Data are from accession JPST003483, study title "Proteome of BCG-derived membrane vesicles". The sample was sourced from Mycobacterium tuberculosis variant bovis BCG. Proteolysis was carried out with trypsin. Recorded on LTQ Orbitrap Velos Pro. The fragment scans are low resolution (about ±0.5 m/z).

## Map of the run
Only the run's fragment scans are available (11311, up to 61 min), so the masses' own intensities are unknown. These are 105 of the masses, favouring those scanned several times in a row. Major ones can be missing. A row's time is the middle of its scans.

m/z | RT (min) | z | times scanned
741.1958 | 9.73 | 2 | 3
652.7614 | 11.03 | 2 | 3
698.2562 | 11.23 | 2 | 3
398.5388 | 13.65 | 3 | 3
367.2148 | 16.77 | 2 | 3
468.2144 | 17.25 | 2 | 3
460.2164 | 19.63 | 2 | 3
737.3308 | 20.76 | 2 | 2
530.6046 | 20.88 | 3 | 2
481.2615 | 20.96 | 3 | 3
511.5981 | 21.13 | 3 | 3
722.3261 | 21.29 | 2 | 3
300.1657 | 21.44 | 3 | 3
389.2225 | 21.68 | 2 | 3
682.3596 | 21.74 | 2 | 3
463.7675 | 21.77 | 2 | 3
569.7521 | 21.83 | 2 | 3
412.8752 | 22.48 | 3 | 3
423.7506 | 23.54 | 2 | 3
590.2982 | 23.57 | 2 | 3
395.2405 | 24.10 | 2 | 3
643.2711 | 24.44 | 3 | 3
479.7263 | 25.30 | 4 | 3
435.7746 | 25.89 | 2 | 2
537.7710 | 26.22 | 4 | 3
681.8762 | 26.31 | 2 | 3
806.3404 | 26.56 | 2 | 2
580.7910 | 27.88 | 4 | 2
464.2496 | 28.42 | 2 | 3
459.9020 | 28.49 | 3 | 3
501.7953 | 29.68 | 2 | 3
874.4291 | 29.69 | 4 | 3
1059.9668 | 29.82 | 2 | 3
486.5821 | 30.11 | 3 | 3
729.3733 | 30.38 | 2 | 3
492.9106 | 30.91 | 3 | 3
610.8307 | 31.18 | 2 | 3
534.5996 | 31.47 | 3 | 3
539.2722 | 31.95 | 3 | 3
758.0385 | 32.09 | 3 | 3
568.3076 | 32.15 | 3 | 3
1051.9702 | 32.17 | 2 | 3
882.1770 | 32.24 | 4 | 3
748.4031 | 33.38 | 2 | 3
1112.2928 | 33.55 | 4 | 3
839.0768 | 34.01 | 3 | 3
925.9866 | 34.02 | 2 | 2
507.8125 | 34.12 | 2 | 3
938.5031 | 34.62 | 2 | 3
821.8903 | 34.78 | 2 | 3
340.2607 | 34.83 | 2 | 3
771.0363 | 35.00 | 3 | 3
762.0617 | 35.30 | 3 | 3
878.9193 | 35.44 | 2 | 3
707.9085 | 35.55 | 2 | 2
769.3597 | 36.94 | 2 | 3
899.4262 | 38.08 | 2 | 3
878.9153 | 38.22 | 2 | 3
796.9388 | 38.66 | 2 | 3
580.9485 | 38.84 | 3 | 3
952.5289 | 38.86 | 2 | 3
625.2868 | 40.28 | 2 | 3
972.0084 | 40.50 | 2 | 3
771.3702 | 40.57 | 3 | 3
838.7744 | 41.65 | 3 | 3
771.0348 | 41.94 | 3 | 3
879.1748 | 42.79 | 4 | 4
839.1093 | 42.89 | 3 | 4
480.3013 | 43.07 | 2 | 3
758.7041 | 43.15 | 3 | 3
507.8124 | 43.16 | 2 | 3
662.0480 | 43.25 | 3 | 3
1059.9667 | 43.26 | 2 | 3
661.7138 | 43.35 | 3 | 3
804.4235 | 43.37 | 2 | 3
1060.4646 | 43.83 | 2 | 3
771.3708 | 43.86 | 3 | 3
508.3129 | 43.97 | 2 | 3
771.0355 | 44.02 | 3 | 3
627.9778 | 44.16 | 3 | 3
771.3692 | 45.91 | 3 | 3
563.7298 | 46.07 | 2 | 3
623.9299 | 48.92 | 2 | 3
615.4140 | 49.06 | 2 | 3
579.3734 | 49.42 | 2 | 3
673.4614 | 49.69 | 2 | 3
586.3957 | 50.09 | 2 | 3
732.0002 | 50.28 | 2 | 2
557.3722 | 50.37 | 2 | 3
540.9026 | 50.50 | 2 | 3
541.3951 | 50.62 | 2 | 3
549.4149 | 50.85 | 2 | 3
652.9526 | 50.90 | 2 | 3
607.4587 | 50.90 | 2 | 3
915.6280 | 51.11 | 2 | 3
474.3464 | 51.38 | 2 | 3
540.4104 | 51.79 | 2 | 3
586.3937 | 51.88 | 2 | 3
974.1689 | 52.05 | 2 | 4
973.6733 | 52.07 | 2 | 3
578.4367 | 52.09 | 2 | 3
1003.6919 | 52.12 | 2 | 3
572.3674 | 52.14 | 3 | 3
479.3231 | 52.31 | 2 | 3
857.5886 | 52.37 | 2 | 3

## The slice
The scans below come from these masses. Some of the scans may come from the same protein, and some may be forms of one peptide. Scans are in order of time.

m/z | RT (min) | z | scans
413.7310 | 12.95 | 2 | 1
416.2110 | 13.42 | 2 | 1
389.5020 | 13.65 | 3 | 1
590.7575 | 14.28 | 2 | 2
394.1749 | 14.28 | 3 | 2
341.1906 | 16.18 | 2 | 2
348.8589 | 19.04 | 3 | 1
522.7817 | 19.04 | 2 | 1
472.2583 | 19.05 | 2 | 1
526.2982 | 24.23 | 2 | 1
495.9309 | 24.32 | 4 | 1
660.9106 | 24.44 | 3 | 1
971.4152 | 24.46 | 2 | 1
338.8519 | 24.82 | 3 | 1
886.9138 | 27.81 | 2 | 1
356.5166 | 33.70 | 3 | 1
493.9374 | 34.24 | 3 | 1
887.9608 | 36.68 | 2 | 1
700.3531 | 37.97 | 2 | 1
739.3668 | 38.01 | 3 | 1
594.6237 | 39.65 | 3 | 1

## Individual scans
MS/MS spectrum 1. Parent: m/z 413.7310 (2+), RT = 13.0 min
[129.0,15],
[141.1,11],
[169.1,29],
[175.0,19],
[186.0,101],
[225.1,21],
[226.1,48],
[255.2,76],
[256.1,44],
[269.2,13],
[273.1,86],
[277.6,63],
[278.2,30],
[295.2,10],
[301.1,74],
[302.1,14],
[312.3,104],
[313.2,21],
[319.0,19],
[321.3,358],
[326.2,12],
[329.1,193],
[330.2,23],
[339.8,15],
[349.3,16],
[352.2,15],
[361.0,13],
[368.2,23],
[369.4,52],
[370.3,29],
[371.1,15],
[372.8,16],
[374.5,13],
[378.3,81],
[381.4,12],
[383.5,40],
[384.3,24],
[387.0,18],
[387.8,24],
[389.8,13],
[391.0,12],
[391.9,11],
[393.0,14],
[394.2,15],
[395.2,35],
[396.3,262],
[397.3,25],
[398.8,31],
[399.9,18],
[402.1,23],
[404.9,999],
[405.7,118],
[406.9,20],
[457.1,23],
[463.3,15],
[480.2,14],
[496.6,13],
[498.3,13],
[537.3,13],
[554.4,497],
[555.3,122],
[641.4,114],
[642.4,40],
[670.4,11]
First choice: ANSPKPGR, high
Ions assigned:
[129.0,15] "?",
[141.1,11] "?",
[169.1,29] "b(2)-NH3",
[175.0,19] "?",
[186.0,101] "b(2)",
[225.1,21] "?",
[226.1,48] "?",
[255.2,76] "b(3)-H2O",
[256.1,44] "?",
[269.2,13] "?",
[273.1,86] "b(3)",
[277.6,63] "?",
[278.2,30] "?",
[295.2,10] "?",
[301.1,74] "?",
[302.1,14] "?",
[312.3,104] "y(6)-H2O++ or y(3)-NH3",
[313.2,21] "?",
[319.0,19] "?",
[321.3,358] "y(6)++",
[326.2,12] "?",
[329.1,193] "y(3)",
[330.2,23] "?",
[339.8,15] "?",
[349.3,16] "?",
[352.2,15] "?",
[361.0,13] "?",
[368.2,23] "?",
[369.4,52] "?",
[370.3,29] "?",
[371.1,15] "?",
[372.8,16] "?",
[374.5,13] "?",
[378.3,81] "y(7)++",
[381.4,12] "?",
[383.5,40] "?",
[384.3,24] "?",
[387.0,18] "?",
[387.8,24] "?",
[389.8,13] "?",
[391.0,12] "?",
[391.9,11] "?",
[393.0,14] "?",
[394.2,15] "?",
[395.2,35] "?",
[396.3,262] "?",
[397.3,25] "?",
[398.8,31] "?",
[399.9,18] "?",
[402.1,23] "?",
[404.9,999] "parent-H2O++",
[405.7,118] "?",
[406.9,20] "?",
[457.1,23] "?",
[463.3,15] "?",
[480.2,14] "?",
[496.6,13] "?",
[498.3,13] "?",
[537.3,13] "?",
[554.4,497] "y(5)",
[555.3,122] "y(5) isotope",
[641.4,114] "y(6)",
[642.4,40] "y(6) isotope",
[670.4,11] "?"

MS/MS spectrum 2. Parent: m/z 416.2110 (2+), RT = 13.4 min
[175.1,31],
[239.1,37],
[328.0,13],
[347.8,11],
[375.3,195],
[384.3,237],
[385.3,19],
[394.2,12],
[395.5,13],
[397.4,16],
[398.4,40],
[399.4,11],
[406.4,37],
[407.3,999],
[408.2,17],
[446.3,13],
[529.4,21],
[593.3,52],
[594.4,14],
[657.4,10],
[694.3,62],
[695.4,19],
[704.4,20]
First choice: HTM[Oxidation]TVAR, high
Ions assigned:
[175.1,31] "y(1)",
[239.1,37] "b(2)",
[328.0,13] "?",
[347.8,11] "?",
[375.3,195] "?",
[384.3,237] "?",
[385.3,19] "?",
[394.2,12] "?",
[395.5,13] "?",
[397.4,16] "?",
[398.4,40] "?",
[399.4,11] "?",
[406.4,37] "?",
[407.3,999] "parent-H2O++",
[408.2,17] "?",
[446.3,13] "?",
[529.4,21] "?",
[593.3,52] "y(5)",
[594.4,14] "y(5) isotope",
[657.4,10] "?",
[694.3,62] "y(6)",
[695.4,19] "y(6) isotope",
[704.4,20] "?"

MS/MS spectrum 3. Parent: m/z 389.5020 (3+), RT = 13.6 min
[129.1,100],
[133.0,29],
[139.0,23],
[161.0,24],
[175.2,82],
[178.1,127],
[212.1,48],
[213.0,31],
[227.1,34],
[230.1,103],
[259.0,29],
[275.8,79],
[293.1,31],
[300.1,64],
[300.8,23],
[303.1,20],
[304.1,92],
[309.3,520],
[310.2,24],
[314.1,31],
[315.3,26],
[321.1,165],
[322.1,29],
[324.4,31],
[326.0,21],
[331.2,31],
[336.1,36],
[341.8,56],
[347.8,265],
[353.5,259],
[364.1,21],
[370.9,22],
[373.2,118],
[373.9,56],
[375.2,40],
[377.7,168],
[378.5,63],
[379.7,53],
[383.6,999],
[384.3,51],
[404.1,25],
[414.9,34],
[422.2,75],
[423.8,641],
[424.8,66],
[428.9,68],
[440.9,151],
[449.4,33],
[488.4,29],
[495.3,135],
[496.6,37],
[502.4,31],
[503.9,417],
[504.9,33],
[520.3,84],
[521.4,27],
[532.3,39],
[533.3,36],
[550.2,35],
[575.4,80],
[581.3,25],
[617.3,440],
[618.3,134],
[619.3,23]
First choice: C[Carbamidomethyl]C[Carbamidomethyl]TKPESER, high
Ions assigned:
[129.1,100] "?",
[133.0,29] "?",
[139.0,23] "?",
[161.0,24] "?",
[175.2,82] "y(1)",
[178.1,127] "?",
[212.1,48] "?",
[213.0,31] "?",
[227.1,34] "?",
[230.1,103] "?",
[259.0,29] "?",
[275.8,79] "?",
[293.1,31] "a(2)",
[300.1,64] "?",
[300.8,23] "?",
[303.1,20] "b(2)-H2O",
[304.1,92] "y(2) or b(2)-NH3",
[309.3,520] "y(5)++",
[310.2,24] "?",
[314.1,31] "?",
[315.3,26] "?",
[321.1,165] "b(2)",
[322.1,29] "?",
[324.4,31] "?",
[326.0,21] "?",
[331.2,31] "?",
[336.1,36] "?",
[341.8,56] "?",
[347.8,265] "?",
[353.5,259] "?",
[364.1,21] "?",
[370.9,22] "?",
[373.2,118] "y(6)++ or y(3)-H2O",
[373.9,56] "?",
[375.2,40] "?",
[377.7,168] "?",
[378.5,63] "?",
[379.7,53] "?",
[383.6,999] "parent-H2O+++",
[384.3,51] "?",
[404.1,25] "b(3)-H2O",
[414.9,34] "?",
[422.2,75] "b(3)",
[423.8,641] "y(7)++",
[424.8,66] "?",
[428.9,68] "?",
[440.9,151] "?",
[449.4,33] "?",
[488.4,29] "?",
[495.3,135] "?",
[496.6,37] "?",
[502.4,31] "?",
[503.9,417] "y(8)++",
[504.9,33] "?",
[520.3,84] "y(4)",
[521.4,27] "y(4) isotope",
[532.3,39] "?",
[533.3,36] "?",
[550.2,35] "b(4)",
[575.4,80] "?",
[581.3,25] "?",
[617.3,440] "y(5)",
[618.3,134] "y(5) isotope",
[619.3,23] "?"

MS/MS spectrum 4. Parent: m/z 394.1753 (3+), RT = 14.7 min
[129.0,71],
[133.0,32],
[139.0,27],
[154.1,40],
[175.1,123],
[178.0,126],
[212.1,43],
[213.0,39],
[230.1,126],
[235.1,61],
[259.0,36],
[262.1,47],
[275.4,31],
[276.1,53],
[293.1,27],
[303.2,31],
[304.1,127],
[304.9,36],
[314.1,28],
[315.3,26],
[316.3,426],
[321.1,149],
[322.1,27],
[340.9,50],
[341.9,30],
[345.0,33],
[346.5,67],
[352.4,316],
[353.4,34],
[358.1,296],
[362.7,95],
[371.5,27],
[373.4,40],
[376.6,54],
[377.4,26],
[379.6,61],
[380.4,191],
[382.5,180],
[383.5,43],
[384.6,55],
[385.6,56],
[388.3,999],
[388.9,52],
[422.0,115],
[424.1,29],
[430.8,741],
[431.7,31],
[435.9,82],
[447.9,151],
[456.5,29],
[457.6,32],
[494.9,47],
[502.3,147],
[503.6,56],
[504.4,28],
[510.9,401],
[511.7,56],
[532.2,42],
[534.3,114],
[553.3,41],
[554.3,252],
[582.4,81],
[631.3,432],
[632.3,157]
First choice: C[Carbamidomethyl]C[Carbamidomethyl]TKPESE[Methyl]R, low; alternatively C[Carbamidomethyl]C[Carbamidomethyl]TKPE[Methyl]SER, low
Ions assigned for the leading candidate:
[129.0,71] "?",
[133.0,32] "?",
[139.0,27] "?",
[154.1,40] "?",
[175.1,123] "y(1)",
[178.0,126] "?",
[212.1,43] "?",
[213.0,39] "?",
[230.1,126] "?",
[235.1,61] "?",
[259.0,36] "?",
[262.1,47] "?",
[275.4,31] "?",
[276.1,53] "?",
[293.1,27] "a(2)",
[303.2,31] "?",
[304.1,127] "?",
[304.9,36] "?",
[314.1,28] "?",
[315.3,26] "?",
[316.3,426] "y(5)++",
[321.1,149] "b(2)",
[322.1,27] "?",
[340.9,50] "?",
[341.9,30] "?",
[345.0,33] "?",
[346.5,67] "?",
[352.4,316] "?",
[353.4,34] "?",
[358.1,296] "?",
[362.7,95] "?",
[371.5,27] "?",
[373.4,40] "?",
[376.6,54] "?",
[377.4,26] "?",
[379.6,61] "?",
[380.4,191] "y(6)++",
[382.5,180] "?",
[383.5,43] "?",
[384.6,55] "?",
[385.6,56] "?",
[388.3,999] "parent-H2O+++",
[388.9,52] "?",
[422.0,115] "b(3)",
[424.1,29] "?",
[430.8,741] "y(7)++",
[431.7,31] "?",
[435.9,82] "?",
[447.9,151] "?",
[456.5,29] "?",
[457.6,32] "?",
[494.9,47] "?",
[502.3,147] "?",
[503.6,56] "?",
[504.4,28] "?",
[510.9,401] "y(8)++",
[511.7,56] "?",
[532.2,42] "?",
[534.3,114] "y(4)",
[553.3,41] "?",
[554.3,252] "?",
[582.4,81] "?",
[631.3,432] "y(5)",
[632.3,157] "y(5) isotope"

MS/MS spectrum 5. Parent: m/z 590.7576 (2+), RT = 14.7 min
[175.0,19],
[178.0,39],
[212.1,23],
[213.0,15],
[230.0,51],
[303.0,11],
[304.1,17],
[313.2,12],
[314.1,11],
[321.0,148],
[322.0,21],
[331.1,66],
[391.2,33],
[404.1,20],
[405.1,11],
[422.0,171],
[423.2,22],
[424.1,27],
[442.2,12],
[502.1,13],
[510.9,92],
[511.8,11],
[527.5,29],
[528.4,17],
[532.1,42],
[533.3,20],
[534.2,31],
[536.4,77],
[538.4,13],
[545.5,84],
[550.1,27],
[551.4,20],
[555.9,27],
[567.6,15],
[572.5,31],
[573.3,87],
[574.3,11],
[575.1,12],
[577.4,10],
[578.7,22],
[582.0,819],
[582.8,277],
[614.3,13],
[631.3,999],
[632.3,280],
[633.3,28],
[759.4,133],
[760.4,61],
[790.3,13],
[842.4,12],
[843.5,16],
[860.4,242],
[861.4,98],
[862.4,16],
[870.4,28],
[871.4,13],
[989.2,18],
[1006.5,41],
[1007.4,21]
Relative to scan 3, this peptide measures about 14.02 Da heavier. Recurring here: scan 3's b(2), b(3) and b(4). Shifted by that mass, divided by the ion's charge: scan 3's y(4) to 534.2, y(5) to 631.3, y(8)++ to 510.9.
First choice: C[Carbamidomethyl]C[Carbamidomethyl]TKPE[Methyl]SER, fairly high
Ions assigned:
[175.0,19] "?",
[178.0,39] "?",
[212.1,23] "?",
[213.0,15] "?",
[230.0,51] "?",
[303.0,11] "?",
[304.1,17] "?",
[313.2,12] "?",
[314.1,11] "?",
[321.0,148] "b(2)",
[322.0,21] "?",
[331.1,66] "?",
[391.2,33] "y(3)",
[404.1,20] "?",
[405.1,11] "?",
[422.0,171] "b(3)",
[423.2,22] "b(3) isotope",
[424.1,27] "?",
[442.2,12] "?",
[502.1,13] "?",
[510.9,92] "y(8)++",
[511.8,11] "?",
[527.5,29] "?",
[528.4,17] "?",
[532.1,42] "b(4)-H2O",
[533.3,20] "b(4)-H2O isotope",
[534.2,31] "y(4)",
[536.4,77] "?",
[538.4,13] "?",
[545.5,84] "?",
[550.1,27] "b(4)",
[551.4,20] "?",
[555.9,27] "?",
[567.6,15] "?",
[572.5,31] "?",
[573.3,87] "?",
[574.3,11] "?",
[575.1,12] "?",
[577.4,10] "?",
[578.7,22] "?",
[582.0,819] "parent-H2O++",
[582.8,277] "?",
[614.3,13] "?",
[631.3,999] "y(5)",
[632.3,280] "y(5) isotope",
[633.3,28] "?",
[759.4,133] "y(6)",
[760.4,61] "y(6) isotope",
[790.3,13] "?",
[842.4,12] "?",
[843.5,16] "?",
[860.4,242] "y(7)",
[861.4,98] "y(7) isotope",
[862.4,16] "?",
[870.4,28] "?",
[871.4,13] "?",
[989.2,18] "?",
[1006.5,41] "b(8)",
[1007.4,21] "b(8) isotope"

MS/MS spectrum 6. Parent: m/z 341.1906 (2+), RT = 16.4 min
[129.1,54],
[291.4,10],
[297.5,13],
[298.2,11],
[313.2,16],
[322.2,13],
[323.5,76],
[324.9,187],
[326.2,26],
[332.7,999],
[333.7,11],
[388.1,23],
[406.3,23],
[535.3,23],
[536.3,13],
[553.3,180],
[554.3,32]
First choice: no peptide assigned

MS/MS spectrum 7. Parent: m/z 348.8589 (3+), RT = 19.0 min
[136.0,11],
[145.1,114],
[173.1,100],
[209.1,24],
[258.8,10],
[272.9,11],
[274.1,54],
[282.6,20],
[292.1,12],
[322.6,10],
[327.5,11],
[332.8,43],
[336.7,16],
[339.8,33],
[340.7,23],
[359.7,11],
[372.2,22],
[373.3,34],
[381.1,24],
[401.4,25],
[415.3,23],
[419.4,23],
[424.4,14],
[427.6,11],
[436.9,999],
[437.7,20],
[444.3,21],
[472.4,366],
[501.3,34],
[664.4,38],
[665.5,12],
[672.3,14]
First choice: TAAHYGAVVR, high
Ions assigned:
[136.0,11] "?",
[145.1,114] "a(2)",
[173.1,100] "b(2)",
[209.1,24] "?",
[258.8,10] "?",
[272.9,11] "?",
[274.1,54] "y(2)",
[282.6,20] "?",
[292.1,12] "?",
[322.6,10] "?",
[327.5,11] "?",
[332.8,43] "y(6)++",
[336.7,16] "?",
[339.8,33] "?",
[340.7,23] "?",
[359.7,11] "?",
[372.2,22] "?",
[373.3,34] "y(3)",
[381.1,24] "b(4)",
[401.4,25] "y(7)++",
[415.3,23] "?",
[419.4,23] "?",
[424.4,14] "?",
[427.6,11] "?",
[436.9,999] "y(8)++",
[437.7,20] "?",
[444.3,21] "y(4)",
[472.4,366] "y(9)++",
[501.3,34] "y(5)",
[664.4,38] "y(6)",
[665.5,12] "y(6) isotope",
[672.3,14] "b(7)"

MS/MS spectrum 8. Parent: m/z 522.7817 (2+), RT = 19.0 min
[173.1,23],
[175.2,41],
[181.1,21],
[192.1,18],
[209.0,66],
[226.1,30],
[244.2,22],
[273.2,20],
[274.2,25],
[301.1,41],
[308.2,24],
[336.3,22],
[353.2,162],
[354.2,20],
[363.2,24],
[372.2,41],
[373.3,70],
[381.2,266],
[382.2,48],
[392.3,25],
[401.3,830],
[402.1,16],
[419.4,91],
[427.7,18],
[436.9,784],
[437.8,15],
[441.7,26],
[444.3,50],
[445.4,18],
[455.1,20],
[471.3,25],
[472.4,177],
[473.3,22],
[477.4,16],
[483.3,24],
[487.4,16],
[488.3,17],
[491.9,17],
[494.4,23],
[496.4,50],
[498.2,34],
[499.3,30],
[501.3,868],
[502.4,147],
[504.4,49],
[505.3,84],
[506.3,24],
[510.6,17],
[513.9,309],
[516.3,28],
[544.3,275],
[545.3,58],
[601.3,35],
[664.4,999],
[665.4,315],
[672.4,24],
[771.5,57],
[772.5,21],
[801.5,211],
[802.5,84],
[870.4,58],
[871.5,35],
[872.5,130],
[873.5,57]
Same neutral mass as scan 7, in a different charge state and at about the same time. The peaks in common include that scan's y(2), y(3), y(4), y(5), y(6), y(7)++, y(8)++ and y(9)++.
First choice: TAAHYGAVVR, high
Ions assigned:
[173.1,23] "b(2)",
[175.2,41] "y(1)",
[181.1,21] "?",
[192.1,18] "?",
[209.0,66] "?",
[226.1,30] "b(3)-H2O",
[244.2,22] "b(3)",
[273.2,20] "?",
[274.2,25] "y(2)",
[301.1,41] "?",
[308.2,24] "?",
[336.3,22] "?",
[353.2,162] "a(4)",
[354.2,20] "?",
[363.2,24] "b(4)-H2O",
[372.2,41] "?",
[373.3,70] "y(3)",
[381.2,266] "b(4)",
[382.2,48] "b(4) isotope",
[392.3,25] "?",
[401.3,830] "y(7)++",
[402.1,16] "?",
[419.4,91] "?",
[427.7,18] "?",
[436.9,784] "y(8)++",
[437.8,15] "?",
[441.7,26] "?",
[444.3,50] "y(4)",
[445.4,18] "y(4) isotope",
[455.1,20] "?",
[471.3,25] "?",
[472.4,177] "y(9)++",
[473.3,22] "?",
[477.4,16] "?",
[483.3,24] "y(5)-H2O",
[487.4,16] "?",
[488.3,17] "?",
[491.9,17] "?",
[494.4,23] "?",
[496.4,50] "?",
[498.2,34] "?",
[499.3,30] "?",
[501.3,868] "y(5)",
[502.4,147] "y(5) isotope",
[504.4,49] "?",
[505.3,84] "?",
[506.3,24] "?",
[510.6,17] "?",
[513.9,309] "parent-H2O++",
[516.3,28] "a(5)",
[544.3,275] "b(5)",
[545.3,58] "b(5) isotope",
[601.3,35] "b(6)",
[664.4,999] "y(6)",
[665.4,315] "y(6) isotope",
[672.4,24] "b(7)",
[771.5,57] "b(8)",
[772.5,21] "b(8) isotope",
[801.5,211] "y(7)",
[802.5,84] "y(7) isotope",
[870.4,58] "b(9)",
[871.5,35] "b(9) isotope",
[872.5,130] "y(8)",
[873.5,57] "y(8) isotope"

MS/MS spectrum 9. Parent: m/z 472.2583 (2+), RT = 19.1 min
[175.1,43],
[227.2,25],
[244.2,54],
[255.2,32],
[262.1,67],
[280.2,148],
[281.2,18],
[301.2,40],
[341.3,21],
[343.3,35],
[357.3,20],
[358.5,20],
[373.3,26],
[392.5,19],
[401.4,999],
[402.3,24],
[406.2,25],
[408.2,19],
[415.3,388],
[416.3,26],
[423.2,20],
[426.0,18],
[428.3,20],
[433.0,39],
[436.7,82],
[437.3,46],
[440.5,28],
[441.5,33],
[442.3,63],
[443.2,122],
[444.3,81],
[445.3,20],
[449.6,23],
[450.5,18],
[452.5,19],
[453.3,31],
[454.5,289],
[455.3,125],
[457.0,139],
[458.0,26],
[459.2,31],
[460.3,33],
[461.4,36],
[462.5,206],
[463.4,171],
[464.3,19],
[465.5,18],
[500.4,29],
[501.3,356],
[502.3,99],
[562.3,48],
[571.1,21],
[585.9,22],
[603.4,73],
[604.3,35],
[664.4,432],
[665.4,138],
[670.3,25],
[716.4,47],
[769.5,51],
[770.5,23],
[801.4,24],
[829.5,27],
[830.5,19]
Compared with scan 8, the neutral mass is about 101.05 Da lighter. The peaks in common include scan 8's y(1), y(3), y(4), y(5), y(6), y(7), y(7)++ and y(8)++. Shifted by that mass: scan 8's b(4) to 280.2 (b(3) here), b(5) to 443.2 (b(4) here), b(6) to 500.4 (b(5) here), b(8) to 670.3 (b(7) here), b(9) to 769.5 (b(8) here).
First choice: AAHYGAVVR, high
Ions assigned:
[175.1,43] "y(1)",
[227.2,25] "?",
[244.2,54] "?",
[255.2,32] "?",
[262.1,67] "b(3)-H2O",
[280.2,148] "b(3)",
[281.2,18] "?",
[301.2,40] "?",
[341.3,21] "?",
[343.3,35] "?",
[357.3,20] "?",
[358.5,20] "?",
[373.3,26] "y(3)",
[392.5,19] "?",
[401.4,999] "y(7)++",
[402.3,24] "?",
[406.2,25] "?",
[408.2,19] "?",
[415.3,388] "?",
[416.3,26] "?",
[423.2,20] "?",
[426.0,18] "?",
[428.3,20] "?",
[433.0,39] "?",
[436.7,82] "y(8)++",
[437.3,46] "?",
[440.5,28] "?",
[441.5,33] "?",
[442.3,63] "?",
[443.2,122] "b(4)",
[444.3,81] "y(4)",
[445.3,20] "y(4) isotope",
[449.6,23] "?",
[450.5,18] "?",
[452.5,19] "?",
[453.3,31] "?",
[454.5,289] "?",
[455.3,125] "?",
[457.0,139] "?",
[458.0,26] "?",
[459.2,31] "?",
[460.3,33] "?",
[461.4,36] "?",
[462.5,206] "?",
[463.4,171] "?",
[464.3,19] "?",
[465.5,18] "?",
[500.4,29] "b(5)",
[501.3,356] "y(5)",
[502.3,99] "y(5) isotope",
[562.3,48] "?",
[571.1,21] "?",
[585.9,22] "?",
[603.4,73] "?",
[604.3,35] "?",
[664.4,432] "y(6)",
[665.4,138] "y(6) isotope",
[670.3,25] "b(7)",
[716.4,47] "?",
[769.5,51] "b(8)",
[770.5,23] "b(8) isotope",
[801.4,24] "y(7)",
[829.5,27] "?",
[830.5,19] "?"

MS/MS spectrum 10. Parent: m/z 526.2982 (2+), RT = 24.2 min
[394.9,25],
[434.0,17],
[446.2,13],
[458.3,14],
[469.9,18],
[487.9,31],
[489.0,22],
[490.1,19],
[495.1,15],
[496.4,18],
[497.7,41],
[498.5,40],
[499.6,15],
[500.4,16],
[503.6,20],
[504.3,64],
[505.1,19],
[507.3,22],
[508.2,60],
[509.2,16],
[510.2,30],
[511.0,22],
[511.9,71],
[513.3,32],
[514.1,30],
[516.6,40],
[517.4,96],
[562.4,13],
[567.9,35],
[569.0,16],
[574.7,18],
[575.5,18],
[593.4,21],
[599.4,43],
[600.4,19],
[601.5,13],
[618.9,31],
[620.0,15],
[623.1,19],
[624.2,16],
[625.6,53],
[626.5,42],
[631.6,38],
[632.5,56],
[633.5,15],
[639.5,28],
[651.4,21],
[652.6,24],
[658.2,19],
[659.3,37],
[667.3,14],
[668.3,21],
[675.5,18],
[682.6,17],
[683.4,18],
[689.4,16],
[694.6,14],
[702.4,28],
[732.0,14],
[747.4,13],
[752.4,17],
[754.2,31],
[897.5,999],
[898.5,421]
First choice: no confident match

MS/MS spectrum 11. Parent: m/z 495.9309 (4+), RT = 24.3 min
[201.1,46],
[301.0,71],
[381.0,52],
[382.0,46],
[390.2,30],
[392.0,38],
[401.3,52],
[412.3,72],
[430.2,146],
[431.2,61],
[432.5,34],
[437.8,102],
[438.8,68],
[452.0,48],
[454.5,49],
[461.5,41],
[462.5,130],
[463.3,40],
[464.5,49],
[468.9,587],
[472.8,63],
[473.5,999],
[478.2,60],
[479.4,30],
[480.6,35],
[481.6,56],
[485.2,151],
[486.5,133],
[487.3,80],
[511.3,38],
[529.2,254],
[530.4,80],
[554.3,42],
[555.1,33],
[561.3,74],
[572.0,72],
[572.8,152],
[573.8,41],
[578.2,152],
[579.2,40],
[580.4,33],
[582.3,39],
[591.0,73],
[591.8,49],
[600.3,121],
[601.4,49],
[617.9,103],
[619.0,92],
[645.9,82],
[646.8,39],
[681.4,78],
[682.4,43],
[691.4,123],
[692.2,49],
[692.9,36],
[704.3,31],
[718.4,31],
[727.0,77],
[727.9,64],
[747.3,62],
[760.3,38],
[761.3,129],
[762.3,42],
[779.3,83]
First choice: C[Carbamidomethyl]C[Carbamidomethyl]AADDKEAC[Carbamidomethyl]FAVEGPK with an iron(III) ion in place of three protons (+52.911 Da) (unlocalised), fairly high
Ions assigned:
[201.1,46] "?",
[301.0,71] "?",
[381.0,52] "?",
[382.0,46] "?",
[390.2,30] "?",
[392.0,38] "b(3)",
[401.3,52] "?",
[412.3,72] "?",
[430.2,146] "y(4)",
[431.2,61] "?",
[432.5,34] "?",
[437.8,102] "b(7)++",
[438.8,68] "?",
[452.0,48] "?",
[454.5,49] "?",
[461.5,41] "?",
[462.5,130] "?",
[463.3,40] "?",
[464.5,49] "?",
[468.9,587] "y(12)+++",
[472.8,63] "?",
[473.5,999] "?",
[478.2,60] "?",
[479.4,30] "?",
[480.6,35] "?",
[481.6,56] "?",
[485.2,151] "?",
[486.5,133] "?",
[487.3,80] "?",
[511.3,38] "?",
[529.2,254] "y(5)",
[530.4,80] "y(5) isotope",
[554.3,42] "?",
[555.1,33] "?",
[561.3,74] "?",
[572.0,72] "?",
[572.8,152] "?",
[573.8,41] "?",
[578.2,152] "b(5)",
[579.2,40] "b(5) isotope",
[580.4,33] "?",
[582.3,39] "?",
[591.0,73] "?",
[591.8,49] "?",
[600.3,121] "y(6)",
[601.4,49] "y(6) isotope",
[617.9,103] "b(10)++",
[619.0,92] "?",
[645.9,82] "?",
[646.8,39] "?",
[681.4,78] "?",
[682.4,43] "?",
[691.4,123] "b(11)++",
[692.2,49] "?",
[692.9,36] "?",
[704.3,31] "?",
[718.4,31] "?",
[727.0,77] "?",
[727.9,64] "?",
[747.3,62] "y(7)",
[760.3,38] "?",
[761.3,129] "?",
[762.3,42] "?",
[779.3,83] "?"

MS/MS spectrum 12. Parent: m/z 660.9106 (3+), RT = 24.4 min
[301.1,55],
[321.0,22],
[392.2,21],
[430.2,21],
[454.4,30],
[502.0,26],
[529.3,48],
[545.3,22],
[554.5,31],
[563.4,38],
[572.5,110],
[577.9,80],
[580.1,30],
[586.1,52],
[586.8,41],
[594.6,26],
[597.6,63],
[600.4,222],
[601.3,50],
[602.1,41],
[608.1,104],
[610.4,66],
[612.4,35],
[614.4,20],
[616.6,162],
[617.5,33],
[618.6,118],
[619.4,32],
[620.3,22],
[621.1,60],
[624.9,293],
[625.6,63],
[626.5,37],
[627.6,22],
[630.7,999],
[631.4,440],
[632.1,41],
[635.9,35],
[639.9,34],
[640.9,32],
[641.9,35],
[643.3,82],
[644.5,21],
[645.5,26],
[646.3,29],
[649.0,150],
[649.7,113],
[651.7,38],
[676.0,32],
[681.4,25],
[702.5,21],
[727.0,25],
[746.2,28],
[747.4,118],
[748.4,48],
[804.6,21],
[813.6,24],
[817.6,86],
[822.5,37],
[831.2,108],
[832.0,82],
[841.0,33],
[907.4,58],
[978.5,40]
Same neutral mass as scan 11, at another charge and at about the same time. The peaks in common include that scan's b(3), y(4), y(5), y(6) and y(7).
First choice: C[Carbamidomethyl]C[Carbamidomethyl]AADDKEAC[Carbamidomethyl]FAVEGPK + an iron(III) ion in place of three protons (+52.911 Da) (site open), fairly high
Ions assigned:
[301.1,55] "y(3)",
[321.0,22] "b(2)",
[392.2,21] "b(3)",
[430.2,21] "y(4)",
[454.4,30] "?",
[502.0,26] "?",
[529.3,48] "y(5)",
[545.3,22] "?",
[554.5,31] "?",
[563.4,38] "?",
[572.5,110] "?",
[577.9,80] "?",
[580.1,30] "?",
[586.1,52] "?",
[586.8,41] "?",
[594.6,26] "?",
[597.6,63] "?",
[600.4,222] "y(6)",
[601.3,50] "y(6) isotope",
[602.1,41] "?",
[608.1,104] "?",
[610.4,66] "?",
[612.4,35] "?",
[614.4,20] "?",
[616.6,162] "?",
[617.5,33] "?",
[618.6,118] "y(11)++",
[619.4,32] "?",
[620.3,22] "?",
[621.1,60] "?",
[624.9,293] "?",
[625.6,63] "?",
[626.5,37] "?",
[627.6,22] "?",
[630.7,999] "?",
[631.4,440] "?",
[632.1,41] "?",
[635.9,35] "?",
[639.9,34] "?",
[640.9,32] "?",
[641.9,35] "?",
[643.3,82] "?",
[644.5,21] "?",
[645.5,26] "?",
[646.3,29] "?",
[649.0,150] "?",
[649.7,113] "?",
[651.7,38] "?",
[676.0,32] "?",
[681.4,25] "?",
[702.5,21] "?",
[727.0,25] "?",
[746.2,28] "b(6)",
[747.4,118] "y(7)",
[748.4,48] "y(7) isotope",
[804.6,21] "?",
[813.6,24] "?",
[817.6,86] "?",
[822.5,37] "?",
[831.2,108] "y(15)++",
[832.0,82] "?",
[841.0,33] "?",
[907.4,58] "y(8)",
[978.5,40] "y(9)"

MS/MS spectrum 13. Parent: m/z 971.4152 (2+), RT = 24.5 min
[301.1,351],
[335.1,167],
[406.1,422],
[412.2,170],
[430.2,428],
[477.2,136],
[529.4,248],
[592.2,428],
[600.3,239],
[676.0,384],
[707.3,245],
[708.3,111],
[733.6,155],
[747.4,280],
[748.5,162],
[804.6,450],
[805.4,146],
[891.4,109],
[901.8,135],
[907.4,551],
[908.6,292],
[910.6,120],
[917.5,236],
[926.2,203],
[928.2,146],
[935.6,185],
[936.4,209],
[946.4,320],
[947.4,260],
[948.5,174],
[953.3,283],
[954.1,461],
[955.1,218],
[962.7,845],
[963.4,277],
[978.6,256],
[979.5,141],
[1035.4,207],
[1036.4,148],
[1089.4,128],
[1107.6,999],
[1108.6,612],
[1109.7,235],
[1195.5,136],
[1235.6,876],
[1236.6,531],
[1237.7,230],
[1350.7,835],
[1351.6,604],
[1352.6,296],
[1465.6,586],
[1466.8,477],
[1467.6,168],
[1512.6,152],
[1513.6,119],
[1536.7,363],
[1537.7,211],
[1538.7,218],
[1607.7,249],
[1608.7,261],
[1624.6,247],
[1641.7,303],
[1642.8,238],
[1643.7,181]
Against scan 11, this peptide measures about 38.88 Da lighter. The peaks in common include that scan's y(4), y(5), y(6) and y(7).
First choice: C[Carbamidomethyl]C[Propionamide]AADDKEAC[Carbamidomethyl]FAVEGPK, fairly high
Ions assigned:
[301.1,351] "y(3)",
[335.1,167] "b(2)",
[406.1,422] "b(3)",
[412.2,170] "y(4)-H2O",
[430.2,428] "y(4)",
[477.2,136] "b(4)",
[529.4,248] "y(5)",
[592.2,428] "b(5)",
[600.3,239] "y(6)",
[676.0,384] "y(12)++",
[707.3,245] "b(6)",
[708.3,111] "b(6) isotope",
[733.6,155] "y(13)++",
[747.4,280] "y(7)",
[748.5,162] "y(7) isotope",
[804.6,450] "y(15)++",
[805.4,146] "?",
[891.4,109] "y(16)++",
[901.8,135] "?",
[907.4,551] "y(8)",
[908.6,292] "y(8) isotope",
[910.6,120] "?",
[917.5,236] "?",
[926.2,203] "?",
[928.2,146] "?",
[935.6,185] "?",
[936.4,209] "?",
[946.4,320] "b(8)-H2O",
[947.4,260] "?",
[948.5,174] "?",
[953.3,283] "?",
[954.1,461] "?",
[955.1,218] "?",
[962.7,845] "parent-H2O++",
[963.4,277] "?",
[978.6,256] "y(9)",
[979.5,141] "y(9) isotope",
[1035.4,207] "b(9)",
[1036.4,148] "b(9) isotope",
[1089.4,128] "?",
[1107.6,999] "y(10)",
[1108.6,612] "y(10) isotope",
[1109.7,235] "?",
[1195.5,136] "b(10)",
[1235.6,876] "y(11)",
[1236.6,531] "y(11) isotope",
[1237.7,230] "?",
[1350.7,835] "y(12)",
[1351.6,604] "y(12) isotope",
[1352.6,296] "?",
[1465.6,586] "y(13)",
[1466.8,477] "y(13) isotope",
[1467.6,168] "?",
[1512.6,152] "b(13)",
[1513.6,119] "b(13) isotope",
[1536.7,363] "y(14)",
[1537.7,211] "y(14) isotope",
[1538.7,218] "?",
[1607.7,249] "y(15)",
[1608.7,261] "y(15) isotope",
[1624.6,247] "b(14)-NH3",
[1641.7,303] "b(14)",
[1642.8,238] "b(14) isotope",
[1643.7,181] "?"

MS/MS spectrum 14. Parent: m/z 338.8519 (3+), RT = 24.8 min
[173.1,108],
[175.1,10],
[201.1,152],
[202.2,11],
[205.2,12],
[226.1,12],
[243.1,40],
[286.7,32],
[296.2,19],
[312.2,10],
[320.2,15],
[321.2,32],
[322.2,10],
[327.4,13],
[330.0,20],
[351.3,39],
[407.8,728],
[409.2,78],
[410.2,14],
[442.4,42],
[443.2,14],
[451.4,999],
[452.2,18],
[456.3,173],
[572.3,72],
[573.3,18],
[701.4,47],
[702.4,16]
First choice: ISIEYPHR, high
Ions assigned:
[173.1,108] "a(2)",
[175.1,10] "?",
[201.1,152] "b(2)",
[202.2,11] "?",
[205.2,12] "?",
[226.1,12] "?",
[243.1,40] "?",
[286.7,32] "y(4)++",
[296.2,19] "?",
[312.2,10] "?",
[320.2,15] "?",
[321.2,32] "?",
[322.2,10] "?",
[327.4,13] "?",
[330.0,20] "?",
[351.3,39] "y(5)++",
[407.8,728] "y(6)++",
[409.2,78] "y(3)",
[410.2,14] "y(3) isotope",
[442.4,42] "y(7)-H2O++",
[443.2,14] "?",
[451.4,999] "y(7)++",
[452.2,18] "?",
[456.3,173] "?",
[572.3,72] "y(4)",
[573.3,18] "y(4) isotope",
[701.4,47] "y(5)",
[702.4,16] "y(5) isotope"

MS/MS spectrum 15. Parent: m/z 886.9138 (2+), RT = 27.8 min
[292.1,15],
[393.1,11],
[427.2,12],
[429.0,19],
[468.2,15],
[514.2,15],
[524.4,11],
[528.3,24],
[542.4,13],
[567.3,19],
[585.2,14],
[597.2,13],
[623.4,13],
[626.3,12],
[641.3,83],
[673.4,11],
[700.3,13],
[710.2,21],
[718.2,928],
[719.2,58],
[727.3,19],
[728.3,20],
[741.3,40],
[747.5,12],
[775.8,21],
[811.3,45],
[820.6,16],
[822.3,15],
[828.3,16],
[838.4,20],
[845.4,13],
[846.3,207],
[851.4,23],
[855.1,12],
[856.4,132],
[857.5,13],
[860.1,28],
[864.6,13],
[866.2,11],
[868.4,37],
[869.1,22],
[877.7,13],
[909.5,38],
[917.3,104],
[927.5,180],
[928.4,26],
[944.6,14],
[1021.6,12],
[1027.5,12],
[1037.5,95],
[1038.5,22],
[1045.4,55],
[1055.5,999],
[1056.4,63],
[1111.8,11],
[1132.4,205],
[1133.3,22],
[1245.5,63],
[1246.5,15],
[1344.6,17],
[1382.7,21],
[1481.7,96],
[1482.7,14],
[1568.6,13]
First choice: VEAEVLSQAQPDDVSAD, high
Ions assigned:
[292.1,15] "y(3)",
[393.1,11] "?",
[427.2,12] "?",
[429.0,19] "?",
[468.2,15] "?",
[514.2,15] "?",
[524.4,11] "?",
[528.3,24] "b(5)",
[542.4,13] "?",
[567.3,19] "?",
[585.2,14] "?",
[597.2,13] "?",
[623.4,13] "?",
[626.3,12] "?",
[641.3,83] "b(6)",
[673.4,11] "?",
[700.3,13] "?",
[710.2,21] "b(7)-H2O",
[718.2,928] "y(7)",
[719.2,58] "y(7) isotope",
[727.3,19] "?",
[728.3,20] "b(7)",
[741.3,40] "?",
[747.5,12] "?",
[775.8,21] "?",
[811.3,45] "?",
[820.6,16] "?",
[822.3,15] "?",
[828.3,16] "?",
[838.4,20] "?",
[845.4,13] "?",
[846.3,207] "y(8)",
[851.4,23] "?",
[855.1,12] "?",
[856.4,132] "b(8)",
[857.5,13] "b(8) isotope",
[860.1,28] "?",
[864.6,13] "?",
[866.2,11] "?",
[868.4,37] "?",
[869.1,22] "?",
[877.7,13] "?",
[909.5,38] "b(9)-H2O",
[917.3,104] "y(9)",
[927.5,180] "b(9)",
[928.4,26] "b(9) isotope",
[944.6,14] "?",
[1021.6,12] "?",
[1027.5,12] "?",
[1037.5,95] "b(10)-H2O",
[1038.5,22] "?",
[1045.4,55] "y(10)",
[1055.5,999] "b(10)",
[1056.4,63] "b(10) isotope",
[1111.8,11] "?",
[1132.4,205] "y(11)",
[1133.3,22] "y(11) isotope",
[1245.5,63] "y(12)",
[1246.5,15] "y(12) isotope",
[1344.6,17] "?",
[1382.7,21] "b(13)",
[1481.7,96] "b(14)",
[1482.7,14] "b(14) isotope",
[1568.6,13] "?"

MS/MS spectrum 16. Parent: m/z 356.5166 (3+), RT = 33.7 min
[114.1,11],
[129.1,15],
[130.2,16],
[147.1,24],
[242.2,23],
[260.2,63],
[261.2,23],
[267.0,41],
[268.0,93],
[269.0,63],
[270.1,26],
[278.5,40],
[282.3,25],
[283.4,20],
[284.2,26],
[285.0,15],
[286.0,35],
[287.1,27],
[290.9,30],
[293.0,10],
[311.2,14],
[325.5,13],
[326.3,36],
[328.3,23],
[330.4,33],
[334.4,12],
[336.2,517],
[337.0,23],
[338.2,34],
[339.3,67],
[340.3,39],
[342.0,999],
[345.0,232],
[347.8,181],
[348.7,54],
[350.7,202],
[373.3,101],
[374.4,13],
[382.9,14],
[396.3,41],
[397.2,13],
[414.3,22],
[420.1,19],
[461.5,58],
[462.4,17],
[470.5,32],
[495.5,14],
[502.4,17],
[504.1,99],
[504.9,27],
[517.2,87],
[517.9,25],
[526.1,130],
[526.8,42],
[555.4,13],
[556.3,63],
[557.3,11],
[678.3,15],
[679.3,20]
First choice: QTALVELLK and an iron(III) ion in place of three protons (+52.911 Da), position not fixed by the fragments, fairly high
Ions assigned:
[114.1,11] "?",
[129.1,15] "?",
[130.2,16] "?",
[147.1,24] "y(1)",
[242.2,23] "y(2)-H2O",
[260.2,63] "y(2)",
[261.2,23] "?",
[267.0,41] "?",
[268.0,93] "?",
[269.0,63] "?",
[270.1,26] "?",
[278.5,40] "?",
[282.3,25] "?",
[283.4,20] "?",
[284.2,26] "?",
[285.0,15] "?",
[286.0,35] "?",
[287.1,27] "?",
[290.9,30] "?",
[293.0,10] "?",
[311.2,14] "?",
[325.5,13] "?",
[326.3,36] "?",
[328.3,23] "?",
[330.4,33] "?",
[334.4,12] "?",
[336.2,517] "?",
[337.0,23] "?",
[338.2,34] "?",
[339.3,67] "?",
[340.3,39] "?",
[342.0,999] "?",
[345.0,232] "?",
[347.8,181] "?",
[348.7,54] "?",
[350.7,202] "parent-H2O+++",
[373.3,101] "y(3)",
[374.4,13] "y(3) isotope",
[382.9,14] "?",
[396.3,41] "?",
[397.2,13] "?",
[414.3,22] "b(4)",
[420.1,19] "?",
[461.5,58] "?",
[462.4,17] "?",
[470.5,32] "?",
[495.5,14] "?",
[502.4,17] "?",
[504.1,99] "?",
[504.9,27] "?",
[517.2,87] "?",
[517.9,25] "?",
[526.1,130] "?",
[526.8,42] "?",
[555.4,13] "?",
[556.3,63] "?",
[557.3,11] "?",
[678.3,15] "?",
[679.3,20] "?"

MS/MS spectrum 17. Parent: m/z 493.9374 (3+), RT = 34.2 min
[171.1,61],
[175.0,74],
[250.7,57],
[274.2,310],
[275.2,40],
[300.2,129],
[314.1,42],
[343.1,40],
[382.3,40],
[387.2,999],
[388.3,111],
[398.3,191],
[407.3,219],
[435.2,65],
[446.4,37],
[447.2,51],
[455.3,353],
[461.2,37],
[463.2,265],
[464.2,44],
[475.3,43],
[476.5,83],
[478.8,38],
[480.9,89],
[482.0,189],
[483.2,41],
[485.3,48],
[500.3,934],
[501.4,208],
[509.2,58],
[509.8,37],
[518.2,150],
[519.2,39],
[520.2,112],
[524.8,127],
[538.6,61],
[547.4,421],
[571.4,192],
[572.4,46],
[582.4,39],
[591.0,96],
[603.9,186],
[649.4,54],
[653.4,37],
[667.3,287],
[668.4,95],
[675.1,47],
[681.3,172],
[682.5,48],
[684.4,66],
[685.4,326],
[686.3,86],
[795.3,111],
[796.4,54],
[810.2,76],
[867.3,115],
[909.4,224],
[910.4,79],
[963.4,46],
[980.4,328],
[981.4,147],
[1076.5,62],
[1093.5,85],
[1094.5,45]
First choice: LGEYGFQNALIVR, high
Ions assigned:
[171.1,61] "b(2)",
[175.0,74] "y(1)",
[250.7,57] "y(4)++",
[274.2,310] "y(2)",
[275.2,40] "?",
[300.2,129] "b(3)",
[314.1,42] "?",
[343.1,40] "y(6)++",
[382.3,40] "?",
[387.2,999] "y(3)",
[388.3,111] "y(3) isotope",
[398.3,191] "b(7)++",
[407.3,219] "y(7)++",
[435.2,65] "a(4)",
[446.4,37] "?",
[447.2,51] "?",
[455.3,353] "b(8)++",
[461.2,37] "?",
[463.2,265] "b(4)",
[464.2,44] "b(4) isotope",
[475.3,43] "?",
[476.5,83] "?",
[478.8,38] "?",
[480.9,89] "y(8)++",
[482.0,189] "b(9)-H2O++",
[483.2,41] "?",
[485.3,48] "?",
[500.3,934] "y(4)",
[501.4,208] "y(4) isotope",
[509.2,58] "y(9)++",
[509.8,37] "?",
[518.2,150] "?",
[519.2,39] "?",
[520.2,112] "b(5)",
[524.8,127] "?",
[538.6,61] "?",
[547.4,421] "b(10)++",
[571.4,192] "y(5)",
[572.4,46] "y(5) isotope",
[582.4,39] "?",
[591.0,96] "y(10)++",
[603.9,186] "b(11)++",
[649.4,54] "b(6)-H2O",
[653.4,37] "b(12)++",
[667.3,287] "b(6)",
[668.4,95] "b(6) isotope",
[675.1,47] "?",
[681.3,172] "?",
[682.5,48] "?",
[684.4,66] "?",
[685.4,326] "y(6)",
[686.3,86] "y(6) isotope",
[795.3,111] "b(7)",
[796.4,54] "?",
[810.2,76] "?",
[867.3,115] "?",
[909.4,224] "b(8)",
[910.4,79] "b(8) isotope",
[963.4,46] "b(9)-NH3",
[980.4,328] "b(9)",
[981.4,147] "b(9) isotope",
[1076.5,62] "b(10)-NH3",
[1093.5,85] "b(10)",
[1094.5,45] "b(10) isotope"

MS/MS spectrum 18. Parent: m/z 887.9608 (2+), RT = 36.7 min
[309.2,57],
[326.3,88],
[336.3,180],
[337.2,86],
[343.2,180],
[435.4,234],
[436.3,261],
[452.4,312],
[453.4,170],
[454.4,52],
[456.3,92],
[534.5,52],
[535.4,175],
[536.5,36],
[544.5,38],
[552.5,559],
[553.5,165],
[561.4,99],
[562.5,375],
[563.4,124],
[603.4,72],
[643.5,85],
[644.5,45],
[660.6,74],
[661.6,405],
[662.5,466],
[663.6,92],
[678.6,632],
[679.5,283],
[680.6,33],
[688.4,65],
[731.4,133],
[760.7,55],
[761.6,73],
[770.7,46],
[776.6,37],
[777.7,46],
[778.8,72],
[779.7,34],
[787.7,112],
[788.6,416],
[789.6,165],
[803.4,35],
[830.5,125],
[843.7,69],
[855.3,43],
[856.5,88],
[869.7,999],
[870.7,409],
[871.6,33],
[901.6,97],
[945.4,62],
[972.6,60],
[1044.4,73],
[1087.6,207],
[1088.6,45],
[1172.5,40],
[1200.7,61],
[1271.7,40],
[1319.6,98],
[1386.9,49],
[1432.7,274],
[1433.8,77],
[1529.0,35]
First choice: VM[Oxidation]AADAIDAAVQFIPAR, high
Ions assigned:
[309.2,57] "?",
[326.3,88] "y(3)-NH3",
[336.3,180] "?",
[337.2,86] "?",
[343.2,180] "y(3)",
[435.4,234] "?",
[436.3,261] "?",
[452.4,312] "?",
[453.4,170] "?",
[454.4,52] "?",
[456.3,92] "y(4)",
[534.5,52] "?",
[535.4,175] "y(10)-H2O++",
[536.5,36] "?",
[544.5,38] "y(10)++",
[552.5,559] "?",
[553.5,165] "?",
[561.4,99] "?",
[562.5,375] "?",
[563.4,124] "?",
[603.4,72] "y(5)",
[643.5,85] "?",
[644.5,45] "?",
[660.6,74] "?",
[661.6,405] "?",
[662.5,466] "?",
[663.6,92] "?",
[678.6,632] "?",
[679.5,283] "?",
[680.6,33] "?",
[688.4,65] "b(7)",
[731.4,133] "y(6)",
[760.7,55] "?",
[761.6,73] "?",
[770.7,46] "?",
[776.6,37] "?",
[777.7,46] "?",
[778.8,72] "?",
[779.7,34] "?",
[787.7,112] "?",
[788.6,416] "?",
[789.6,165] "?",
[803.4,35] "b(8)",
[830.5,125] "y(7)",
[843.7,69] "?",
[855.3,43] "?",
[856.5,88] "b(9)-H2O",
[869.7,999] "?",
[870.7,409] "?",
[871.6,33] "?",
[901.6,97] "y(8)",
[945.4,62] "b(10)",
[972.6,60] "y(9)",
[1044.4,73] "b(11)",
[1087.6,207] "y(10)",
[1088.6,45] "y(10) isotope",
[1172.5,40] "b(12)",
[1200.7,61] "y(11)",
[1271.7,40] "y(12)",
[1319.6,98] "b(13)",
[1386.9,49] "y(13)",
[1432.7,274] "b(14)",
[1433.8,77] "b(14) isotope",
[1529.0,35] "y(15)"

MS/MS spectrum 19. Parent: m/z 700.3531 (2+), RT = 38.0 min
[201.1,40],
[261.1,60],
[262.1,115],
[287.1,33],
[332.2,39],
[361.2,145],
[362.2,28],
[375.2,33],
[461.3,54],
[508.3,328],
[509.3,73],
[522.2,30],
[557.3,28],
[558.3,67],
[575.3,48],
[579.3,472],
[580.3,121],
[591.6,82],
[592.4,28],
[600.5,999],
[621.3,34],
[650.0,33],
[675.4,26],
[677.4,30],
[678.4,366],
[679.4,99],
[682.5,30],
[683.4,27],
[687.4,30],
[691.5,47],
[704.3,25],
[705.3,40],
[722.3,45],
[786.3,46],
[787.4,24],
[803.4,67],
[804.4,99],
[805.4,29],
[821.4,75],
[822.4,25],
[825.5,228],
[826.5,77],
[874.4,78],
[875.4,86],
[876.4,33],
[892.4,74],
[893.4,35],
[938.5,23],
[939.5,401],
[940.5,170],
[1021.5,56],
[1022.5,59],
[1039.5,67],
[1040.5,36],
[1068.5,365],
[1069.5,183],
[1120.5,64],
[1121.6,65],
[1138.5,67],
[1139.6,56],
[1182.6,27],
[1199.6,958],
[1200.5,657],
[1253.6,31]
First choice: TVMENFVAFVDK, high
Ions assigned:
[201.1,40] "b(2)",
[261.1,60] "?",
[262.1,115] "y(2)",
[287.1,33] "?",
[332.2,39] "b(3)",
[361.2,145] "y(3)",
[362.2,28] "y(3) isotope",
[375.2,33] "?",
[461.3,54] "b(4)",
[508.3,328] "y(4)",
[509.3,73] "y(4) isotope",
[522.2,30] "?",
[557.3,28] "b(5)-H2O",
[558.3,67] "b(5)-NH3",
[575.3,48] "b(5)",
[579.3,472] "y(5)",
[580.3,121] "y(5) isotope",
[591.6,82] "y(10)-H2O++",
[592.4,28] "?",
[600.5,999] "y(10)++",
[621.3,34] "?",
[650.0,33] "y(11)++",
[675.4,26] "?",
[677.4,30] "?",
[678.4,366] "y(6)",
[679.4,99] "y(6) isotope",
[682.5,30] "?",
[683.4,27] "?",
[687.4,30] "?",
[691.5,47] "parent-H2O++",
[704.3,25] "b(6)-H2O",
[705.3,40] "b(6)-NH3",
[722.3,45] "b(6)",
[786.3,46] "?",
[787.4,24] "?",
[803.4,67] "b(7)-H2O",
[804.4,99] "b(7)-NH3",
[805.4,29] "b(7)-NH3 isotope",
[821.4,75] "b(7)",
[822.4,25] "b(7) isotope",
[825.5,228] "y(7)",
[826.5,77] "y(7) isotope",
[874.4,78] "b(8)-H2O",
[875.4,86] "b(8)-NH3",
[876.4,33] "b(8)-NH3 isotope",
[892.4,74] "b(8)",
[893.4,35] "b(8) isotope",
[938.5,23] "?",
[939.5,401] "y(8)",
[940.5,170] "y(8) isotope",
[1021.5,56] "b(9)-H2O",
[1022.5,59] "b(9)-NH3",
[1039.5,67] "b(9)",
[1040.5,36] "b(9) isotope",
[1068.5,365] "y(9)",
[1069.5,183] "y(9) isotope",
[1120.5,64] "b(10)-H2O",
[1121.6,65] "b(10)-NH3",
[1138.5,67] "b(10)",
[1139.6,56] "b(10) isotope",
[1182.6,27] "y(10)-NH3",
[1199.6,958] "y(10)",
[1200.5,657] "y(10) isotope",
[1253.6,31] "b(11)"

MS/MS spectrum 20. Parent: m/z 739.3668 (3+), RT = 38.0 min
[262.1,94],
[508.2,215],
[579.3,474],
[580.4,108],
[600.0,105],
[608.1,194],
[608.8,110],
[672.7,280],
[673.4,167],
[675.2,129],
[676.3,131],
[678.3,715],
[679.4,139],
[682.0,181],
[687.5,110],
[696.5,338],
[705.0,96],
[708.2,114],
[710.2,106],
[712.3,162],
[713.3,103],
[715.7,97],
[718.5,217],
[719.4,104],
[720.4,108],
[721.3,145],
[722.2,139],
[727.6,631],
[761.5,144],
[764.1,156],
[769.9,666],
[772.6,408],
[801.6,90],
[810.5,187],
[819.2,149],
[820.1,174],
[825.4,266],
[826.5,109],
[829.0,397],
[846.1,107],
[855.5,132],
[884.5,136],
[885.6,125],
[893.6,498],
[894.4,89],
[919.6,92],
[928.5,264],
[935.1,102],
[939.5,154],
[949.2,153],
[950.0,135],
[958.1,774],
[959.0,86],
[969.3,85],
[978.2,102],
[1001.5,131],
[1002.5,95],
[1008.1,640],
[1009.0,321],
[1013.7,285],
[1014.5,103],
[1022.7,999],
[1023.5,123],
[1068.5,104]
Relative to scan 19, this peptide measures about 816.39 Da heavier. The peaks in common include scan 19's y(2), y(4), y(5), y(6), y(7), y(8) and y(9).
First choice: ATEEQ[Deamidated]LKTVM[Oxidation]ENFVAFVDK, high
Ions assigned:
[262.1,94] "y(2)",
[508.2,215] "y(4)",
[579.3,474] "y(5)",
[580.4,108] "y(5) isotope",
[600.0,105] "?",
[608.1,194] "?",
[608.8,110] "?",
[672.7,280] "?",
[673.4,167] "?",
[675.2,129] "?",
[676.3,131] "?",
[678.3,715] "y(6)",
[679.4,139] "y(6) isotope",
[682.0,181] "?",
[687.5,110] "?",
[696.5,338] "b(12)++",
[705.0,96] "?",
[708.2,114] "?",
[710.2,106] "?",
[712.3,162] "?",
[713.3,103] "?",
[715.7,97] "?",
[718.5,217] "?",
[719.4,104] "?",
[720.4,108] "?",
[721.3,145] "?",
[722.2,139] "?",
[727.6,631] "?",
[761.5,144] "?",
[764.1,156] "?",
[769.9,666] "b(13)++",
[772.6,408] "y(13)++",
[801.6,90] "?",
[810.5,187] "b(14)-H2O++",
[819.2,149] "?",
[820.1,174] "?",
[825.4,266] "y(7)",
[826.5,109] "y(7) isotope",
[829.0,397] "y(14)++",
[846.1,107] "b(15)-H2O++",
[855.5,132] "?",
[884.5,136] "?",
[885.6,125] "?",
[893.6,498] "y(15)++",
[894.4,89] "?",
[919.6,92] "b(16)-H2O++",
[928.5,264] "b(16)++",
[935.1,102] "?",
[939.5,154] "y(8)",
[949.2,153] "?",
[950.0,135] "?",
[958.1,774] "y(16)++",
[959.0,86] "?",
[969.3,85] "?",
[978.2,102] "b(17)++",
[1001.5,131] "b(9)",
[1002.5,95] "b(9) isotope",
[1008.1,640] "?",
[1009.0,321] "?",
[1013.7,285] "?",
[1014.5,103] "?",
[1022.7,999] "y(17)++",
[1023.5,123] "?",
[1068.5,104] "y(9)"

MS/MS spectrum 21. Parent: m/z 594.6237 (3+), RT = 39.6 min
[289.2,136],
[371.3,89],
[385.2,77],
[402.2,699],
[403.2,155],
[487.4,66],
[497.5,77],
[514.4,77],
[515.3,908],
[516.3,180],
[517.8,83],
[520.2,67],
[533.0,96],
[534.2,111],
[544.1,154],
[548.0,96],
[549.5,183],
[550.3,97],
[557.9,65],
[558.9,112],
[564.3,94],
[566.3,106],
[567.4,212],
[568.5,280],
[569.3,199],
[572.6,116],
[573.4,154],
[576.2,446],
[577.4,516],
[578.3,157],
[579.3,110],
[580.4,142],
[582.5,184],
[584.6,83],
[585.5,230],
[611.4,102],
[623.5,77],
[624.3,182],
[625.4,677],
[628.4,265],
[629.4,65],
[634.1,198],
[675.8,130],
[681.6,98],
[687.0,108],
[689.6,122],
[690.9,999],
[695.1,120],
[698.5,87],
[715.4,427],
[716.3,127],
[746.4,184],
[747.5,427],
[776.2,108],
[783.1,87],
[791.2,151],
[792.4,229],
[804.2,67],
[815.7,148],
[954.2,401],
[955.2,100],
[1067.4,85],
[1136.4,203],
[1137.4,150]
First choice: [Carbamidomethyl]-MPC[Carbamidomethyl]TEDYLSLILNR, low; alternatively MPC[Carbamidomethyl]TED[Carbamidomethyl]YLSLILNR, very low; alternatively MPC[Carbamidomethyl]TE[Carbamidomethyl]DYLSLILNR, very low
Ions assigned for the leading candidate:
[289.2,136] "y(2)",
[371.3,89] "?",
[385.2,77] "y(3)-NH3",
[402.2,699] "y(3)",
[403.2,155] "y(3) isotope",
[487.4,66] "y(8)-H2O++",
[497.5,77] "?",
[514.4,77] "?",
[515.3,908] "y(4)",
[516.3,180] "y(4) isotope",
[517.8,83] "?",
[520.2,67] "?",
[533.0,96] "?",
[534.2,111] "b(8)++",
[544.1,154] "?",
[548.0,96] "?",
[549.5,183] "?",
[550.3,97] "?",
[557.9,65] "?",
[558.9,112] "?",
[564.3,94] "?",
[566.3,106] "?",
[567.4,212] "?",
[568.5,280] "?",
[569.3,199] "?",
[572.6,116] "?",
[573.4,154] "?",
[576.2,446] "?",
[577.4,516] "?",
[578.3,157] "?",
[579.3,110] "?",
[580.4,142] "?",
[582.5,184] "?",
[584.6,83] "?",
[585.5,230] "?",
[611.4,102] "y(5)-NH3",
[623.5,77] "?",
[624.3,182] "?",
[625.4,677] "b(10)-H2O++",
[628.4,265] "y(5)",
[629.4,65] "y(5) isotope",
[634.1,198] "?",
[675.8,130] "?",
[681.6,98] "?",
[687.0,108] "?",
[689.6,122] "?",
[690.9,999] "b(11)++",
[695.1,120] "?",
[698.5,87] "?",
[715.4,427] "y(6)",
[716.3,127] "y(6) isotope",
[746.4,184] "?",
[747.5,427] "b(12)++",
[776.2,108] "?",
[783.1,87] "?",
[791.2,151] "b(6)",
[792.4,229] "?",
[804.2,67] "b(13)++",
[815.7,148] "?",
[954.2,401] "b(7)",
[955.2,100] "b(7) isotope",
[1067.4,85] "b(8)",
[1136.4,203] "b(9)-H2O",
[1137.4,150] "b(9)-H2O isotope"

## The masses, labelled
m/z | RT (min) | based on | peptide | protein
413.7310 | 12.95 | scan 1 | ANSPKPGR | Acyl dehydratase (A0A045GN12)
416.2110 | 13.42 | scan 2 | HTM[Oxidation]TVAR | glpD2
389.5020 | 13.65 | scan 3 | C[Carbamidomethyl]C[Carbamidomethyl]TKPESER | ALB of Bos taurus, a contaminant
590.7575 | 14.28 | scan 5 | C[Carbamidomethyl]C[Carbamidomethyl]TKPE[Methyl]SER | ALB of Bos taurus, a contaminant
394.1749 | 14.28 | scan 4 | C[Carbamidomethyl]C[Carbamidomethyl]TKPESE[Methyl]R (site uncertain) | ALB of Bos taurus, a contaminant
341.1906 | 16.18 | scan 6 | not assigned | -
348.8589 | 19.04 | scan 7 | TAAHYGAVVR | glpD2
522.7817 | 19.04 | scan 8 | TAAHYGAVVR | glpD2
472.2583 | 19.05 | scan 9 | AAHYGAVVR | glpD2
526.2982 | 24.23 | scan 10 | not assigned | -
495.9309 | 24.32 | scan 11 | C[Carbamidomethyl]C[Carbamidomethyl]AADDKEAC[Carbamidomethyl]FAVEGPK with an iron(III) ion in place of three protons (+52.911 Da); the site is not settled | ALB of Bos taurus, a contaminant
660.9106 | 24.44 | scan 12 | C[Carbamidomethyl]C[Carbamidomethyl]AADDKEAC[Carbamidomethyl]FAVEGPK, carrying an iron(III) ion in place of three protons (+52.911 Da) at an undetermined site | ALB of Bos taurus, a contaminant
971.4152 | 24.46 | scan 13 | C[Carbamidomethyl]C[Propionamide]AADDKEAC[Carbamidomethyl]FAVEGPK | ALB of Bos taurus, a contaminant
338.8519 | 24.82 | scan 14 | ISIEYPHR | glpD2
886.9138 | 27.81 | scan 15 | VEAEVLSQAQPDDVSAD | glpD2
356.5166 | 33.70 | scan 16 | QTALVELLK + an iron(III) ion in place of three protons (+52.911 Da) (site open) | ALB of Bos taurus, a contaminant
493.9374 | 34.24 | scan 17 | LGEYGFQNALIVR | ALB of Bos taurus, a contaminant
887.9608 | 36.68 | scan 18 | VM[Oxidation]AADAIDAAVQFIPAR | glpD2
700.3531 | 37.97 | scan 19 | TVMENFVAFVDK | ALB of Bos taurus, a contaminant
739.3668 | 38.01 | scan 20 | ATEEQ[Deamidated]LKTVM[Oxidation]ENFVAFVDK | ALB of Bos taurus, a contaminant
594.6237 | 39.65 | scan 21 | [Carbamidomethyl]-MPC[Carbamidomethyl]TEDYLSLILNR (only a guess) | ALB of Bos taurus, a contaminant, if the peptide is right

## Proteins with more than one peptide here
- Scans 2, 7, 8, 9, 14, 15 and 18: 6 peptides of Glycerol-3-phosphate dehydrogenase 2 (glpD2, P9WN79). These scans cover residues 189-205, 393-409, 508-515 and 549-565 of its 585 residues.
- Scans 3, 4, 5, 11, 12, 13, 16, 17, 19 and 20: 6 peptides of Albumin (ALB, P02769, Bos taurus), a common contaminant. These scans cover residues 421-433, 460-468, 549-557 and 562-597 of its 607 residues. Scan 21 may belong here too.